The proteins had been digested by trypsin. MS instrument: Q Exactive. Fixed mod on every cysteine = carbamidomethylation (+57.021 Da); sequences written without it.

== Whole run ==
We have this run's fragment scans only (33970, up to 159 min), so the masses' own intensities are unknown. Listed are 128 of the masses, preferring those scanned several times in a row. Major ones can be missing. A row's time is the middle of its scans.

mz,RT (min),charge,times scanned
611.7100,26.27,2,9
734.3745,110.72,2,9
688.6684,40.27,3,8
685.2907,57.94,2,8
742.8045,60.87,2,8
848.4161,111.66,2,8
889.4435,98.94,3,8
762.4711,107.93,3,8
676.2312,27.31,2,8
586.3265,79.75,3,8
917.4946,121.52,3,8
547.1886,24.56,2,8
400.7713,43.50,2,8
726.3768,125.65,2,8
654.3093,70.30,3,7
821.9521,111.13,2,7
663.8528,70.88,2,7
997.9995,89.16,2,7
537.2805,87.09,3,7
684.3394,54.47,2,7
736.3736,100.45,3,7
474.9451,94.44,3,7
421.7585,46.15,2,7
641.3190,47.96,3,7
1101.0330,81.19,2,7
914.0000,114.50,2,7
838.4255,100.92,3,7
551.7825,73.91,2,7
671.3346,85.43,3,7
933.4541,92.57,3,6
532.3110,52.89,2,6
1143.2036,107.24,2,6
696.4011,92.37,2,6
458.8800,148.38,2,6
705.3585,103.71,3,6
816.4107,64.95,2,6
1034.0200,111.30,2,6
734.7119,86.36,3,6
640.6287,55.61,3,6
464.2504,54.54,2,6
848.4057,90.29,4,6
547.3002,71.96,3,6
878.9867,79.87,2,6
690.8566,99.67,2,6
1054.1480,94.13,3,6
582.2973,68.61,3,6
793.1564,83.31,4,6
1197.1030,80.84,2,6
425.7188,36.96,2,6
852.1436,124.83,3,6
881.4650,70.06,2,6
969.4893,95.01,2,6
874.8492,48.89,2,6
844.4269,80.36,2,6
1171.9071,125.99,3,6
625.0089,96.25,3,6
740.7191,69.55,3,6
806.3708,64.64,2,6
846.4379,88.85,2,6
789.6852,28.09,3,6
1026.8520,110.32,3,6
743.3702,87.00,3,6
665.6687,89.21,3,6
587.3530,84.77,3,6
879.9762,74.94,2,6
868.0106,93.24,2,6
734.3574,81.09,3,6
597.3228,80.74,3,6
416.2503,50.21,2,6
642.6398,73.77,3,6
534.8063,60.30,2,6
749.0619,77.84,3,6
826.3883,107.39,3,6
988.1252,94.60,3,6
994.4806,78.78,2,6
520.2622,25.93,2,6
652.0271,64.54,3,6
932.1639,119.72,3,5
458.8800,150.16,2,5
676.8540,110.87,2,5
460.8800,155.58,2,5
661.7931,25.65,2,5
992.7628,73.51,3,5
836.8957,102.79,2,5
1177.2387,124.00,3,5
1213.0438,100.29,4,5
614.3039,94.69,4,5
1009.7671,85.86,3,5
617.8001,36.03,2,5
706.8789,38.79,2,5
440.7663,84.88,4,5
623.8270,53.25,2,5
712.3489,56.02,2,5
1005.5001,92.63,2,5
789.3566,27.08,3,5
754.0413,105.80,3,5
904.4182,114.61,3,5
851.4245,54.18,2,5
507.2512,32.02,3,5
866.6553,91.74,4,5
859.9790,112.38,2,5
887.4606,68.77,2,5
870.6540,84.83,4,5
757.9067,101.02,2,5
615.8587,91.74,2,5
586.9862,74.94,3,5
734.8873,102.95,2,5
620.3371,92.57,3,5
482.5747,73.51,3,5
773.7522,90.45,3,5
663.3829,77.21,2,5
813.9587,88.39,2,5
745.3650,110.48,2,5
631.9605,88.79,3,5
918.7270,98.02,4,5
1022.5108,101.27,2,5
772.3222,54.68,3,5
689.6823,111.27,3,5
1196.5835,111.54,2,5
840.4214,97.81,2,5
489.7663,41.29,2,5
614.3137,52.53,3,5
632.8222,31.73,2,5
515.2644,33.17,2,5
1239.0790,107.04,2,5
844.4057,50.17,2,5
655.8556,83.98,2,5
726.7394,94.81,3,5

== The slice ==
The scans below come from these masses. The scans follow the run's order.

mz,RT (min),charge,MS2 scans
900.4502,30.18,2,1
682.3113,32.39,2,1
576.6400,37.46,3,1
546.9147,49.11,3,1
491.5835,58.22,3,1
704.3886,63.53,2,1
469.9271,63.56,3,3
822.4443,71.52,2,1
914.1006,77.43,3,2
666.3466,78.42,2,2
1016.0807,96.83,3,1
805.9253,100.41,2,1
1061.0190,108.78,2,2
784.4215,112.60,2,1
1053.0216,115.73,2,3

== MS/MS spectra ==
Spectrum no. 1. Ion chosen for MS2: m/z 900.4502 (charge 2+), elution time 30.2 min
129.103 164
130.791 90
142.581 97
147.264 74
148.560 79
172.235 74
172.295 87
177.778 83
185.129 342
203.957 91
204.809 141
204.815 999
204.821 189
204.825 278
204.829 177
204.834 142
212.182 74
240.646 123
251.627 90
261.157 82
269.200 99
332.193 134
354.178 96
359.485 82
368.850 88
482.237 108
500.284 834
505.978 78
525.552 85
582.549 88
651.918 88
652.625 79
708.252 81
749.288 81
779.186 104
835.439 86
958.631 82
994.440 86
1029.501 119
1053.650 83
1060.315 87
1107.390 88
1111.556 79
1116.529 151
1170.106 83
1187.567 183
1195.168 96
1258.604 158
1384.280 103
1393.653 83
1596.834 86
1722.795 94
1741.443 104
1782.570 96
Peptide: LAAGTGAAASSNAEQPAANK
Estimated confidence: 90%
Assignments:
129.103 164 y1-H2O
130.791 90 ?
142.581 97 ?
147.264 74 ?
148.560 79 ?
172.235 74 ?
172.295 87 ?
177.778 83 ?
185.129 342 b2
203.957 91 ?
204.809 141 ?
204.815 999 ?
204.821 189 ?
204.825 278 ?
204.829 177 ?
204.834 142 ?
212.182 74 ?
240.646 123 ?
251.627 90 ?
261.157 82 y2
269.200 99 ?
332.193 134 y3
354.178 96 internal-PAAN
359.485 82 ?
368.850 88 ?
482.237 108 ?
500.284 834 y5
505.978 78 ?
525.552 85 ?
582.549 88 ?
651.918 88 ?
652.625 79 ?
708.252 81 ?
749.288 81 ?
779.186 104 ?
835.439 86 ?
958.631 82 ?
994.440 86 ?
1029.501 119 y10
1053.650 83 ?
1060.315 87 ?
1107.390 88 ?
1111.556 79 ?
1116.529 151 y11
1170.106 83 ?
1187.567 183 y12
1195.168 96 ?
1258.604 158 y13
1384.280 103 ?
1393.653 83 ?
1596.834 86 ?
1722.795 94 ?
1741.443 104 ?
1782.570 96 ?

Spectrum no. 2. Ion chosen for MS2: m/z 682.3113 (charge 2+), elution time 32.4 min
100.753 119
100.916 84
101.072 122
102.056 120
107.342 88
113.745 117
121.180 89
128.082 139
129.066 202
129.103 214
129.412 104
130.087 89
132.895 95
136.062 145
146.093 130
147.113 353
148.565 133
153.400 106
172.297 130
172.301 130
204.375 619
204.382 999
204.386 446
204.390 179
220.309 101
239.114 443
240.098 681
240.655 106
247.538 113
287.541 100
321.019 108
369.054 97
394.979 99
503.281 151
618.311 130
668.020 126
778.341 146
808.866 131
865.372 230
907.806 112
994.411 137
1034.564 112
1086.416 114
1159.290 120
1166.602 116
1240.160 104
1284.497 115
Peptide: QQIESCDENIK
Estimated confidence: 99%
Assignments:
100.753 119 ?
100.916 84 ?
101.072 122 a1
102.056 120 imm E
107.342 88 ?
113.745 117 ?
121.180 89 ?
128.082 139 ?
129.066 202 ?
129.103 214 y1-H2O
129.412 104 ?
130.087 89 y1-NH3
132.895 95 ?
136.062 145 ?
146.093 130 ?
147.113 353 y1
148.565 133 ?
153.400 106 ?
172.297 130 ?
172.301 130 ?
204.375 619 ?
204.382 999 ?
204.386 446 ?
204.390 179 ?
220.309 101 ?
239.114 443 b2-H2O
240.098 681 b2-NH3
240.655 106 ?
247.538 113 ?
287.541 100 ?
321.019 108 ?
369.054 97 ?
394.979 99 ?
503.281 151 y4
618.311 130 y5
668.020 126 ?
778.341 146 y6
808.866 131 ?
865.372 230 y7
907.806 112 ?
994.411 137 y8
1034.564 112 ?
1086.416 114 b9-H2O
1159.290 120 ?
1166.602 116 ?
1240.160 104 ?
1284.497 115 ?

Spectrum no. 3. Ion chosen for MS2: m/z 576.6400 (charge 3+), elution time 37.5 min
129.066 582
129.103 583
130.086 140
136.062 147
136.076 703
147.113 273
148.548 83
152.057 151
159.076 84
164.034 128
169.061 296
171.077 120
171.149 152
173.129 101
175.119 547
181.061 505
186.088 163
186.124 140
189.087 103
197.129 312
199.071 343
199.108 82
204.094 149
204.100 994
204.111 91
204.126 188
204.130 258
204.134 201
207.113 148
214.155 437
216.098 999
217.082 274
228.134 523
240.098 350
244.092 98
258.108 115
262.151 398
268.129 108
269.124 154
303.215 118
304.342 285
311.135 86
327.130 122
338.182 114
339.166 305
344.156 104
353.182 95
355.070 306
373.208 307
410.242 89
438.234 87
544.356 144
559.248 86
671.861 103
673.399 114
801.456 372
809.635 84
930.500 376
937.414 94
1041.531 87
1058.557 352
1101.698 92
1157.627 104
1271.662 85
Peptide: SQQINVQEQEIQRK
Estimated confidence: 99%
Assignments:
129.066 582 ?
129.103 583 y1-H2O
130.086 140 y1-NH3
136.062 147 ?
136.076 703 ?
147.113 273 y1
148.548 83 ?
152.057 151 ?
159.076 84 ?
164.034 128 ?
169.061 296 ?
171.077 120 ?
171.149 152 ?
173.129 101 ?
175.119 547 ?
181.061 505 ?
186.088 163 ?
186.124 140 ?
189.087 103 ?
197.129 312 ?
199.071 343 b2-NH3
199.108 82 ?
204.094 149 ?
204.100 994 ?
204.111 91 ?
204.126 188 ?
204.130 258 ?
204.134 201 ?
207.113 148 ?
214.155 437 ?
216.098 999 b2
217.082 274 ?
228.134 523 ?
240.098 350 ?
244.092 98 ?
258.108 115 ?
262.151 398 ?
268.129 108 ?
269.124 154 ?
303.215 118 y2
304.342 285 ?
311.135 86 ?
327.130 122 b3-NH3
338.182 114 ?
339.166 305 ?
344.156 104 b3
353.182 95 ?
355.070 306 ?
373.208 307 ?
410.242 89 ?
438.234 87 ?
544.356 144 y4
559.248 86 ?
671.861 103 ?
673.399 114 y5
801.456 372 y6
809.635 84 ?
930.500 376 y7
937.414 94 ?
1041.531 87 y8-NH3
1058.557 352 y8
1101.698 92 ?
1157.627 104 y9
1271.662 85 y10

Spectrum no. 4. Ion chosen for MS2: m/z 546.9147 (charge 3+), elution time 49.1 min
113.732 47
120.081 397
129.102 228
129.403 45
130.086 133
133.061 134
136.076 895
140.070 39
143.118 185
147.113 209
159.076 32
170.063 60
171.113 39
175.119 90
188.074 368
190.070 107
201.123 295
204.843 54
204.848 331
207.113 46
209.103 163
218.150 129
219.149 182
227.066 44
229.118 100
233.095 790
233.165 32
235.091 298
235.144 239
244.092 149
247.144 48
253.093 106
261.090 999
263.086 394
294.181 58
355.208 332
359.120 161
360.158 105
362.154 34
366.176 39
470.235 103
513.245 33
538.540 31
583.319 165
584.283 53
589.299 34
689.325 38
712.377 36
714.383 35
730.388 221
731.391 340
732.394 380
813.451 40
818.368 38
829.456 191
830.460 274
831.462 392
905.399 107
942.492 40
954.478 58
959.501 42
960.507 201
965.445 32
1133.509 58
Peptide: VYDQDLSEEEHFK
Estimated confidence: 99%
Assignments:
113.732 47 ?
120.081 397 imm F
129.102 228 y1-H2O
129.403 45 ?
130.086 133 y1-NH3
133.061 134 ?
136.076 895 imm Y
140.070 39 ?
143.118 185 ?
147.113 209 y1
159.076 32 ?
170.063 60 ?
171.113 39 ?
175.119 90 ?
188.074 368 ?
190.070 107 ?
201.123 295 ?
204.843 54 ?
204.848 331 ?
207.113 46 ?
209.103 163 ?
218.150 129 ?
219.149 182 ?
227.066 44 ?
229.118 100 ?
233.095 790 ?
233.165 32 ?
235.091 298 ?
235.144 239 a2
244.092 149 ?
247.144 48 ?
253.093 106 ?
261.090 999 ?
263.086 394 ?
294.181 58 y2
355.208 332 ?
359.120 161 internal-DQD
360.158 105 b3-H2O
362.154 34 ?
366.176 39 ?
470.235 103 ?
513.245 33 ?
538.540 31 ?
583.319 165 ?
584.283 53 ?
589.299 34 ?
689.325 38 y5
712.377 36 ?
714.383 35 ?
730.388 221 ?
731.391 340 ?
732.394 380 ?
813.451 40 ?
818.368 38 y6
829.456 191 ?
830.460 274 ?
831.462 392 ?
905.399 107 y7
942.492 40 ?
954.478 58 ?
959.501 42 ?
960.507 201 ?
965.445 32 ?
1133.509 58 y9

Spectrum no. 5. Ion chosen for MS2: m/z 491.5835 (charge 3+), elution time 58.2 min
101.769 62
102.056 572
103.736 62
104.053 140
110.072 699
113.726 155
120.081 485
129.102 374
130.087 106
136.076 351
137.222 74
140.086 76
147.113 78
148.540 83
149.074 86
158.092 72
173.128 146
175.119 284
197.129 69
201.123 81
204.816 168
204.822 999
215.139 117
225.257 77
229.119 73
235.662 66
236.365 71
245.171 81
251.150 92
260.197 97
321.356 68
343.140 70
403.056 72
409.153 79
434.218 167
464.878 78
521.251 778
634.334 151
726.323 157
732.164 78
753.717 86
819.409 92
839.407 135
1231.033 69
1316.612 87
Peptide: LHQSMELLSMQR
Estimated confidence: 98%
Assignments:
101.769 62 ?
102.056 572 imm E
103.736 62 ?
104.053 140 imm M
110.072 699 imm H
113.726 155 ?
120.081 485 ?
129.102 374 ?
130.087 106 ?
136.076 351 ?
137.222 74 ?
140.086 76 ?
147.113 78 ?
148.540 83 ?
149.074 86 ?
158.092 72 y1-NH3
173.128 146 ?
175.119 284 y1
197.129 69 ?
201.123 81 ?
204.816 168 ?
204.822 999 ?
215.139 117 ?
225.257 77 ?
229.119 73 ?
235.662 66 ?
236.365 71 ?
245.171 81 ?
251.150 92 b2
260.197 97 ?
321.356 68 ?
343.140 70 ?
403.056 72 ?
409.153 79 ?
434.218 167 y3
464.878 78 ?
521.251 778 y4
634.334 151 y5
726.323 157 b6
732.164 78 ?
753.717 86 ?
819.409 92 ?
839.407 135 b7
1231.033 69 ?
1316.612 87 ?

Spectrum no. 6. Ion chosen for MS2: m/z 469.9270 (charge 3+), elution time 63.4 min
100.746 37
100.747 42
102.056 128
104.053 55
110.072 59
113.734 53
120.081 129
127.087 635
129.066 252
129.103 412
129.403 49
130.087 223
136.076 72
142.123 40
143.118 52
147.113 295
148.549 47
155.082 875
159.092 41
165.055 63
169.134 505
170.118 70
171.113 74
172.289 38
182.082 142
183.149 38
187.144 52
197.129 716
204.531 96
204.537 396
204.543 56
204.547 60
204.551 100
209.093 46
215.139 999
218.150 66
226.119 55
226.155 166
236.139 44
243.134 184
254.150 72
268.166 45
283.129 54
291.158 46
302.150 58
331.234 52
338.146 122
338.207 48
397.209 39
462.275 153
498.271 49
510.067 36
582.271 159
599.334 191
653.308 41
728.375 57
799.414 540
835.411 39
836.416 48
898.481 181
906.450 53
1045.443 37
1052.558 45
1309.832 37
Peptide: EIIGPVAEHMLAK
Estimated confidence: 99%
Assignments:
100.746 37 ?
100.747 42 ?
102.056 128 a1
104.053 55 imm M
110.072 59 imm H
113.734 53 ?
120.081 129 ?
127.087 635 ?
129.066 252 ?
129.103 412 y1-H2O
129.403 49 ?
130.087 223 y1-NH3
136.076 72 ?
142.123 40 ?
143.118 52 ?
147.113 295 y1
148.549 47 ?
155.082 875 ?
159.092 41 ?
165.055 63 ?
169.134 505 ?
170.118 70 ?
171.113 74 ?
172.289 38 ?
182.082 142 ?
183.149 38 ?
187.144 52 ?
197.129 716 ?
204.531 96 ?
204.537 396 ?
204.543 56 ?
204.547 60 ?
204.551 100 ?
209.093 46 ?
215.139 999 a2
218.150 66 y2
226.119 55 ?
226.155 166 ?
236.139 44 ?
243.134 184 b2
254.150 72 internal-GPV
268.166 45 internal-IGP
283.129 54 ?
291.158 46 ?
302.150 58 ?
331.234 52 y3
338.146 122 internal-AEH
338.207 48 b3-H2O
397.209 39 internal-PVAE
462.275 153 y4
498.271 49 y9++
510.067 36 ?
582.271 159 ?
599.334 191 y5
653.308 41 ?
728.375 57 y6
799.414 540 y7
835.411 39 ?
836.416 48 ?
898.481 181 y8
906.450 53 ?
1045.443 37 ?
1052.558 45 y10
1309.832 37 ?

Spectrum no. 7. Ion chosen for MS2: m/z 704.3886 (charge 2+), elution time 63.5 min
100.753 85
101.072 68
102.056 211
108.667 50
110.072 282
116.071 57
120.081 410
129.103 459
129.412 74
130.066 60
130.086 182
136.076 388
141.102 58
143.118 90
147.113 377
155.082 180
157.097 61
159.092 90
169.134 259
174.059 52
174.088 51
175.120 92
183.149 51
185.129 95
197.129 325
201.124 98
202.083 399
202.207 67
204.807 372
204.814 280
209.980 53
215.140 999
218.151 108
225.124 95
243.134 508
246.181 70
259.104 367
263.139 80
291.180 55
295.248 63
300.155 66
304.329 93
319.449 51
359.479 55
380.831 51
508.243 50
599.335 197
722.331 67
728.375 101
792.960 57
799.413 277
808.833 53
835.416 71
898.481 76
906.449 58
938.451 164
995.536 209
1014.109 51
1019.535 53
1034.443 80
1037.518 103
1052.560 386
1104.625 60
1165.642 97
Same neutral mass as scan 6, at another charge and at about the same time. Shared peaks include that scan's b2, y1, y2, y5, y6, y7, y8 and y10.
Peptide: EIIGPVAEHMLAK
Estimated confidence: 99%
Assignments:
100.753 85 ?
101.072 68 ?
102.056 211 a1
108.667 50 ?
110.072 282 imm H
116.071 57 ?
120.081 410 ?
129.103 459 y1-H2O
129.412 74 ?
130.066 60 ?
130.086 182 y1-NH3
136.076 388 ?
141.102 58 ?
143.118 90 ?
147.113 377 y1
155.082 180 internal-GP
157.097 61 ?
159.092 90 ?
169.134 259 internal-PV-CO
174.059 52 ?
174.088 51 ?
175.120 92 ?
183.149 51 ?
185.129 95 internal-LA
197.129 325 internal-PV
201.124 98 y2-NH3
202.083 399 ?
202.207 67 ?
204.807 372 ?
204.814 280 ?
209.980 53 ?
215.140 999 a2
218.151 108 y2
225.124 95 b2-H2O
243.134 508 b2
246.181 70 ?
259.104 367 ?
263.139 80 ?
291.180 55 ?
295.248 63 ?
300.155 66 internal-VAE
304.329 93 ?
319.449 51 ?
359.479 55 ?
380.831 51 ?
508.243 50 ?
599.335 197 y5
722.331 67 ?
728.375 101 y6
792.960 57 ?
799.413 277 y7
808.833 53 ?
835.416 71 ?
898.481 76 y8
906.449 58 ?
938.451 164 ?
995.536 209 y9
1014.109 51 ?
1019.535 53 ?
1034.443 80 ?
1037.518 103 ?
1052.560 386 y10
1104.625 60 ?
1165.642 97 y11

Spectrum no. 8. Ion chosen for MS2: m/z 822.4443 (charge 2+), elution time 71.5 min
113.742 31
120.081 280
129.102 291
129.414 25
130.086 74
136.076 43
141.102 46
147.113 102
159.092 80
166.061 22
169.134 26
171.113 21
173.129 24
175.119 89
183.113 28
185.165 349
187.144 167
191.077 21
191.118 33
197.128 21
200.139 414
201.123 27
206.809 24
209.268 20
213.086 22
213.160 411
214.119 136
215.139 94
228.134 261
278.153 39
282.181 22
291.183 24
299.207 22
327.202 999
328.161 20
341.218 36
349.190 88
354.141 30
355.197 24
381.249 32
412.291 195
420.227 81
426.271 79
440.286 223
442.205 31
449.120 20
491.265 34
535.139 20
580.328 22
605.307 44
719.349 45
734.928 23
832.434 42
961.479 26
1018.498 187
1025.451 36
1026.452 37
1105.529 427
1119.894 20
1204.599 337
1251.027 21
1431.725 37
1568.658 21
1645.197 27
Peptide: IVNIVSGELNNAAAMK
Estimated confidence: 99%
Assignments:
113.742 31 ?
120.081 280 ?
129.102 291 y1-H2O
129.414 25 ?
130.086 74 y1-NH3
136.076 43 ?
141.102 46 ?
147.113 102 y1
159.092 80 ?
166.061 22 ?
169.134 26 ?
171.113 21 ?
173.129 24 ?
175.119 89 ?
183.113 28 ?
185.165 349 a2
187.144 167 ?
191.077 21 ?
191.118 33 ?
197.128 21 ?
200.139 414 internal-NI-CO
201.123 27 ?
206.809 24 ?
209.268 20 ?
213.086 22 ?
213.160 411 b2
214.119 136 internal-VN
215.139 94 ?
228.134 261 internal-NI
278.153 39 y2
282.181 22 ?
291.183 24 ?
299.207 22 a3
327.202 999 b3
328.161 20 internal-NAAA
341.218 36 ?
349.190 88 y3
354.141 30 ?
355.197 24 ?
381.249 32 ?
412.291 195 a4
420.227 81 y4
426.271 79 internal-VNIV
440.286 223 b4
442.205 31 ?
449.120 20 ?
491.265 34 y5
535.139 20 ?
580.328 22 ?
605.307 44 y6
719.349 45 y7
734.928 23 ?
832.434 42 y8
961.479 26 y9
1018.498 187 y10
1025.451 36 ?
1026.452 37 ?
1105.529 427 y11
1119.894 20 ?
1204.599 337 y12
1251.027 21 ?
1431.725 37 y14
1568.658 21 ?
1645.197 27 ?

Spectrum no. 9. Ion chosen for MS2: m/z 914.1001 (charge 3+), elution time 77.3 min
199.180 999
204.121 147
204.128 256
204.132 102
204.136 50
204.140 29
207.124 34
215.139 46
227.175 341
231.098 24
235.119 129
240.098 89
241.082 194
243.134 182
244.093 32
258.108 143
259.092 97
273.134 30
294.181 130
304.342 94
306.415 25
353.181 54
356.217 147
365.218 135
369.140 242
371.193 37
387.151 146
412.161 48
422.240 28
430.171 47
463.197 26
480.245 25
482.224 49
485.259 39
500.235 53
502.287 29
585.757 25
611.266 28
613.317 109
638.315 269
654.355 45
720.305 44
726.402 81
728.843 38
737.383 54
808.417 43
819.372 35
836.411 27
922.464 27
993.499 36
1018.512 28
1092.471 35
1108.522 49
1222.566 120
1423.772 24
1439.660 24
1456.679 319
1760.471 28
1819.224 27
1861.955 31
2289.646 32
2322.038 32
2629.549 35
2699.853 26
Peptide: LIEEQLEQWDPHNDANAVGTDAFK
Estimated confidence: 99%
Assignments:
199.180 999 a2
204.121 147 ?
204.128 256 ?
204.132 102 ?
204.136 50 ?
204.140 29 ?
207.124 34 internal-PH-CO
215.139 46 internal-IE-CO
227.175 341 b2
231.098 24 internal-EE-CO
235.119 129 internal-PH
240.098 89 internal-EQ-H2O
241.082 194 internal-EE-H2O
243.134 182 internal-IE
244.093 32 ?
258.108 143 internal-EQ
259.092 97 internal-EE
273.134 30 ?
294.181 130 y2
304.342 94 ?
306.415 25 ?
353.181 54 internal-EQL-H2O
356.217 147 b3
365.218 135 y3
369.140 242 internal-EEQ-H2O
371.193 37 internal-EQL
387.151 146 internal-EEQ
412.161 48 ?
422.240 28 ?
430.171 47 internal-QWD
463.197 26 ?
480.245 25 y4
482.224 49 ?
485.259 39 b4
500.235 53 internal-IEEQ
502.287 29 ?
585.757 25 ?
611.266 28 ?
613.317 109 b5
638.315 269 y6
654.355 45 ?
720.305 44 ?
726.402 81 b6
728.843 38 y14++
737.383 54 y7
808.417 43 y8
819.372 35 ?
836.411 27 ?
922.464 27 y9
993.499 36 y10
1018.512 28 ?
1092.471 35 ?
1108.522 49 y11
1222.566 120 y12
1423.772 24 ?
1439.660 24 y14-NH3
1456.679 319 y14
1760.471 28 ?
1819.224 27 ?
1861.955 31 ?
2289.646 32 ?
2322.038 32 ?
2629.549 35 ?
2699.853 26 ?

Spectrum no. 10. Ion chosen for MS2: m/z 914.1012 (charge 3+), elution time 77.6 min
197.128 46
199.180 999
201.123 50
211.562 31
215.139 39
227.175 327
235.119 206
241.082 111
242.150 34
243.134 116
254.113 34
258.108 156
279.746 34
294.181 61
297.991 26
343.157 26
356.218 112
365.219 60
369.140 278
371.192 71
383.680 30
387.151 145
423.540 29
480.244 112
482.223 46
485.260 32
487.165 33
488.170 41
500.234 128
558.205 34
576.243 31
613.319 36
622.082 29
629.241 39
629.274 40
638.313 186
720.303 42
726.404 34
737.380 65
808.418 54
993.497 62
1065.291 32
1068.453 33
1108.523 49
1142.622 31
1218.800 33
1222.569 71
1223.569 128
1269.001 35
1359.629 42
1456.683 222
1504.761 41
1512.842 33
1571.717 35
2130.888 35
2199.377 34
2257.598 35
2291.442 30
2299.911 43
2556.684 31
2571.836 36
The same precursor as scan 9 and at about the same time. Recurring here: that scan's y4, y6, y7, y8, y10, y11, y12 and y14.
Peptide: LIEEQLEQWDPHNDANAVGTDAFK
Estimated confidence: 99%
Assignments:
197.128 46 ?
199.180 999 a2
201.123 50 ?
211.562 31 ?
215.139 39 internal-IE-CO
227.175 327 b2
235.119 206 internal-PH
241.082 111 ?
242.150 34 internal-QL
243.134 116 internal-IE
254.113 34 ?
258.108 156 internal-EQ
279.746 34 ?
294.181 61 y2
297.991 26 ?
343.157 26 ?
356.218 112 b3
365.219 60 y3
369.140 278 internal-EEQ-H2O
371.192 71 internal-EQL
383.680 30 ?
387.151 145 internal-EEQ
423.540 29 ?
480.244 112 y4
482.223 46 ?
485.260 32 b4
487.165 33 ?
488.170 41 ?
500.234 128 internal-IEEQ
558.205 34 ?
576.243 31 ?
613.319 36 b5
622.082 29 ?
629.241 39 ?
629.274 40 ?
638.313 186 y6
720.303 42 ?
726.404 34 b6
737.380 65 y7
808.418 54 y8
993.497 62 y10
1065.291 32 ?
1068.453 33 ?
1108.523 49 y11
1142.622 31 ?
1218.800 33 ?
1222.569 71 y12
1223.569 128 ?
1269.001 35 ?
1359.629 42 y13
1456.683 222 y14
1504.761 41 ?
1512.842 33 ?
1571.717 35 y15
2130.888 35 ?
2199.377 34 ?
2257.598 35 ?
2291.442 30 ?
2299.911 43 ?
2556.684 31 ?
2571.836 36 ?

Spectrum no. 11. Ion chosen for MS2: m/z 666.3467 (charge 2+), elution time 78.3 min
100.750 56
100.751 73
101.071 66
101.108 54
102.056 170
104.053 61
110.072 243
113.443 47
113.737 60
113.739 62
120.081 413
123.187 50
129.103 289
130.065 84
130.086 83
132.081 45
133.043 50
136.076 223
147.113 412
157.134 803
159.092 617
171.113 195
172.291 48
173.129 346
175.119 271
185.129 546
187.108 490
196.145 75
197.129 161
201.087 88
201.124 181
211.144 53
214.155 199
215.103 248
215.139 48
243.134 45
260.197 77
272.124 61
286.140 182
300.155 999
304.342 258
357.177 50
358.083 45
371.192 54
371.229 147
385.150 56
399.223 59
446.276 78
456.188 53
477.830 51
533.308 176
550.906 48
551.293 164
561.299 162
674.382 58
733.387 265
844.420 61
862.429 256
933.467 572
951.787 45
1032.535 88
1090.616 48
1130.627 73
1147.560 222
Peptide: unassigned

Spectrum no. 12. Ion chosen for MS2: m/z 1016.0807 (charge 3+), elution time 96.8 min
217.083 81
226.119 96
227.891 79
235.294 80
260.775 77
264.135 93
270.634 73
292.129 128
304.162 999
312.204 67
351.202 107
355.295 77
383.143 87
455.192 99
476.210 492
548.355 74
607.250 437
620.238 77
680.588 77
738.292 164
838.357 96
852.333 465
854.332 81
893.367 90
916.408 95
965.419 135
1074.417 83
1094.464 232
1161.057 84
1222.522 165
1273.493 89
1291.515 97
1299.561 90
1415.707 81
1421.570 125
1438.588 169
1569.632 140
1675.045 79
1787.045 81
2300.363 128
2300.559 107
Peptide: QYYYDASEAEAWMSEQELNMMGDER
Estimated confidence: 99%
Assignments:
217.083 81 internal-SE
226.119 96 ?
227.891 79 ?
235.294 80 ?
260.775 77 ?
264.135 93 a2
270.634 73 ?
292.129 128 b2
304.162 999 y2
312.204 67 ?
351.202 107 ?
355.295 77 ?
383.143 87 ?
455.192 99 b3
476.210 492 y4
548.355 74 ?
607.250 437 y5
620.238 77 ?
680.588 77 ?
738.292 164 y6
838.357 96 ?
852.333 465 y7
854.332 81 ?
893.367 90 ?
916.408 95 ?
965.419 135 y8
1074.417 83 ?
1094.464 232 y9
1161.057 84 ?
1222.522 165 y10
1273.493 89 b11-H2O
1291.515 97 b11
1299.561 90 ?
1415.707 81 ?
1421.570 125 y12-NH3
1438.588 169 y12
1569.632 140 y13
1675.045 79 ?
1787.045 81 ?
2300.363 128 ?
2300.559 107 ?

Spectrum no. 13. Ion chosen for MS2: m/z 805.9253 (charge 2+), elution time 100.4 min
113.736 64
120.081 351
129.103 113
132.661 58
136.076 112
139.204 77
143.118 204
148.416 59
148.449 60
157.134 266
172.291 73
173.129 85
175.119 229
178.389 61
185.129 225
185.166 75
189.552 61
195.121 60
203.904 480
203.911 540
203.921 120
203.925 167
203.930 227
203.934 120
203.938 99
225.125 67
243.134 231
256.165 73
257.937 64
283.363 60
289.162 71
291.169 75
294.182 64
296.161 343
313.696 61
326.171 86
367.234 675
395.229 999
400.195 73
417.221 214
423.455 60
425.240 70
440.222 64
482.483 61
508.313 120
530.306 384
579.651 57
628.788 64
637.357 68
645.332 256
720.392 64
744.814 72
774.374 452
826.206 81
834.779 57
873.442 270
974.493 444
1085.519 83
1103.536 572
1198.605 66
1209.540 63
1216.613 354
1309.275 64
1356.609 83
Peptide: [Gln->pyro-Glu]-QIAVLETVEDIQNR
Estimated confidence: 99%
Assignments:
113.736 64 ?
120.081 351 ?
129.103 113 ?
132.661 58 ?
136.076 112 ?
139.204 77 ?
143.118 204 ?
148.416 59 ?
148.449 60 ?
157.134 266 internal-IA-CO
172.291 73 ?
173.129 85 ?
175.119 229 y1
178.389 61 ?
185.129 225 internal-IA
185.166 75 ?
189.552 61 ?
195.121 60 ?
203.904 480 ?
203.911 540 ?
203.921 120 ?
203.925 167 ?
203.930 227 ?
203.934 120 ?
203.938 99 ?
225.125 67 b2
243.134 231 internal-LE
256.165 73 ?
257.937 64 ?
283.363 60 ?
289.162 71 y2
291.169 75 ?
294.182 64 ?
296.161 343 b3
313.696 61 ?
326.171 86 ?
367.234 675 a4
395.229 999 b4
400.195 73 y3-NH3
417.221 214 y3
423.455 60 ?
425.240 70 ?
440.222 64 ?
482.483 61 ?
508.313 120 b5
530.306 384 y4
579.651 57 ?
628.788 64 ?
637.357 68 b6
645.332 256 y5
720.392 64 b7-H2O
744.814 72 ?
774.374 452 y6
826.206 81 ?
834.779 57 ?
873.442 270 y7
974.493 444 y8
1085.519 83 y9-H2O
1103.536 572 y9
1198.605 66 y10-H2O
1209.540 63 ?
1216.613 354 y10
1309.275 64 ?
1356.609 83 ?

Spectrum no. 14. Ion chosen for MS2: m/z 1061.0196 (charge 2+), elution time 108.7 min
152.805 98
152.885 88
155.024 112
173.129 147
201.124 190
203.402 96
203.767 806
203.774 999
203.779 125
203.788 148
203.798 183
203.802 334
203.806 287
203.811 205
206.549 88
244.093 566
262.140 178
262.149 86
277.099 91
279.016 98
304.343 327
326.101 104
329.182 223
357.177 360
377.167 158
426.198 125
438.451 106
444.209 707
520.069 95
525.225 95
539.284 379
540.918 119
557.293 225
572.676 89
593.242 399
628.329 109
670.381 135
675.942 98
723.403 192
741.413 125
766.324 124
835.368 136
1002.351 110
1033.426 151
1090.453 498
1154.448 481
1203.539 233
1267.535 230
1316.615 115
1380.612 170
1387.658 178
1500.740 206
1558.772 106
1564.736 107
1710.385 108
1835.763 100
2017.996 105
Peptide: SLQDIIAILGM[Oxidation]DELSEDDK
Estimated confidence: 99%
Assignments:
152.805 98 ?
152.885 88 ?
155.024 112 ?
173.129 147 a2
201.124 190 b2
203.402 96 ?
203.767 806 ?
203.774 999 ?
203.779 125 ?
203.788 148 ?
203.798 183 ?
203.802 334 ?
203.806 287 ?
203.811 205 ?
206.549 88 ?
244.093 566 ?
262.140 178 y2
262.149 86 ?
277.099 91 ?
279.016 98 ?
304.343 327 ?
326.101 104 ?
329.182 223 b3
357.177 360 internal-LQD
377.167 158 y3
426.198 125 b4-H2O
438.451 106 ?
444.209 707 b4
520.069 95 ?
525.225 95 ?
539.284 379 b5-H2O
540.918 119 ?
557.293 225 b5
572.676 89 ?
593.242 399 y5
628.329 109 ?
670.381 135 b6
675.942 98 ?
723.403 192 b7-H2O
741.413 125 b7
766.324 124 ?
835.368 136 y7
1002.351 110 ?
1033.426 151 y9-CH4SO
1090.453 498 y10-CH4SO
1154.448 481 y10
1203.539 233 y11-CH4SO
1267.535 230 y11
1316.615 115 y12-CH4SO
1380.612 170 y12
1387.658 178 y13-CH4SO
1500.740 206 y14-CH4SO
1558.772 106 ?
1564.736 107 y14
1710.385 108 ?
1835.763 100 ?
2017.996 105 ?

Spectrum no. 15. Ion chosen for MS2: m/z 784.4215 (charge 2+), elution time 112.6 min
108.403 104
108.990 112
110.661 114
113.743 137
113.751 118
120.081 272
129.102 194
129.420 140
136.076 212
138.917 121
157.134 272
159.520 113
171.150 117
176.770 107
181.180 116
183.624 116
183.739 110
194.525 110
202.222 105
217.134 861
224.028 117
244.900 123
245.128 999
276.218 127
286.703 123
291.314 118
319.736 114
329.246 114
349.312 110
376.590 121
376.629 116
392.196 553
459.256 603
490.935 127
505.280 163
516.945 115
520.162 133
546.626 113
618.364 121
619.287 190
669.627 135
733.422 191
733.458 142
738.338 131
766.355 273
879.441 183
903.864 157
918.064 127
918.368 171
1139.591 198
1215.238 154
Peptide: ALPFFLLFCPQSK
Estimated confidence: 90%
Assignments:
108.403 104 ?
108.990 112 ?
110.661 114 ?
113.743 137 ?
113.751 118 ?
120.081 272 imm F
129.102 194 y1-H2O
129.420 140 ?
136.076 212 ?
138.917 121 ?
157.134 272 a2
159.520 113 ?
171.150 117 ?
176.770 107 ?
181.180 116 ?
183.624 116 ?
183.739 110 ?
194.525 110 ?
202.222 105 ?
217.134 861 ?
224.028 117 ?
244.900 123 ?
245.128 999 ?
276.218 127 ?
286.703 123 ?
291.314 118 ?
319.736 114 ?
329.246 114 ?
349.312 110 ?
376.590 121 ?
376.629 116 ?
392.196 553 internal-PFF
459.256 603 y4
490.935 127 ?
505.280 163 internal-LPFF
516.945 115 ?
520.162 133 ?
546.626 113 ?
618.364 121 internal-PFFLL
619.287 190 y5
669.627 135 ?
733.422 191 ?
733.458 142 ?
738.338 131 ?
766.355 273 y6
879.441 183 y7
903.864 157 ?
918.064 127 ?
918.368 171 ?
1139.591 198 y9
1215.238 154 ?

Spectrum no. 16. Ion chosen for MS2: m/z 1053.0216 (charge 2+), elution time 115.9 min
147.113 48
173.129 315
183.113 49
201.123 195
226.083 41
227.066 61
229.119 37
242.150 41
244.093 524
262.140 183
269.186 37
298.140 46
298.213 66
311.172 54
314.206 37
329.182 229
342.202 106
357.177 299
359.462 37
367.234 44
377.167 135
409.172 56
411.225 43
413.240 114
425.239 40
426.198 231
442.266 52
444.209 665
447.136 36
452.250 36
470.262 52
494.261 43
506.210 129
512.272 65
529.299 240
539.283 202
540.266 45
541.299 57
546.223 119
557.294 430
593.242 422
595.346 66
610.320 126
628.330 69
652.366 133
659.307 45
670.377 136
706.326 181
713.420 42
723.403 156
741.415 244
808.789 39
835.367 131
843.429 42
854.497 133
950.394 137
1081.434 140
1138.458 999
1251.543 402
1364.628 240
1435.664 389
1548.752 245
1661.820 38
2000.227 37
Compared with scan 14, the neutral mass is about 16.00 Da lighter. Shared peaks include that scan's b4, b5, b6, b7, y2, y3, y5 and y7. Shifted by that mass: that scan's y10 to 1138.458, y11 to 1251.543, y12 to 1364.628, y14 to 1548.752.
Peptide: SLQDIIAILGMDELSEDDK
Estimated confidence: 99%
Assignments:
147.113 48 y1
173.129 315 a2
183.113 49 b2-H2O
201.123 195 b2
226.083 41 ?
227.066 61 ?
229.119 37 internal-DI
242.150 41 internal-LQ
244.093 524 internal-QD
262.140 183 y2
269.186 37 ?
298.140 46 ?
298.213 66 internal-IIA
311.172 54 b3-H2O
314.206 37 ?
329.182 229 b3
342.202 106 internal-DII
357.177 299 internal-LQD
359.462 37 ?
367.234 44 ?
377.167 135 y3
409.172 56 ?
411.225 43 ?
413.240 114 internal-DIIA
425.239 40 ?
426.198 231 b4-H2O
442.266 52 ?
444.209 665 b4
447.136 36 internal-SEDD
452.250 36 ?
470.262 52 internal-LQDI
494.261 43 ?
506.210 129 y4
512.272 65 ?
529.299 240 a5
539.283 202 b5-H2O
540.266 45 b5-NH3
541.299 57 ?
546.223 119 ?
557.294 430 b5
593.242 422 y5
595.346 66 ?
610.320 126 ?
628.330 69 ?
652.366 133 b6-H2O
659.307 45 ?
670.377 136 b6
706.326 181 y6
713.420 42 a7
723.403 156 b7-H2O
741.415 244 b7
808.789 39 ?
835.367 131 y7
843.429 42 ?
854.497 133 b8
950.394 137 y8
1081.434 140 y9
1138.458 999 y10
1251.543 402 y11
1364.628 240 y12
1435.664 389 y13
1548.752 245 y14
1661.820 38 y15
2000.227 37 ?

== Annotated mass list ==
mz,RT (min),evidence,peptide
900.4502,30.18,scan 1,LAAGTGAAASSNAEQPAANK
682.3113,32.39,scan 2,QQIESCDENIK
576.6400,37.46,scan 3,SQQINVQEQEIQRK
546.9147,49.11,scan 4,VYDQDLSEEEHFK
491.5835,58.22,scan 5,LHQSMELLSMQR
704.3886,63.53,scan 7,EIIGPVAEHMLAK
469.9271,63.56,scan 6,EIIGPVAEHMLAK
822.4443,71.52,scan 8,IVNIVSGELNNAAAMK
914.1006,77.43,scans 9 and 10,LIEEQLEQWDPHNDANAVGTDAFK
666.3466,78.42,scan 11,not assigned
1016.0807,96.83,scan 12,QYYYDASEAEAWMSEQELNMMGDER
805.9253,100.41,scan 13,[Gln->pyro-Glu]-QIAVLETVEDIQNR
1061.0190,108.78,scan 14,SLQDIIAILGM[Oxidation]DELSEDDK
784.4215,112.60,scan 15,ALPFFLLFCPQSK
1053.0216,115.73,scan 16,SLQDIIAILGMDELSEDDK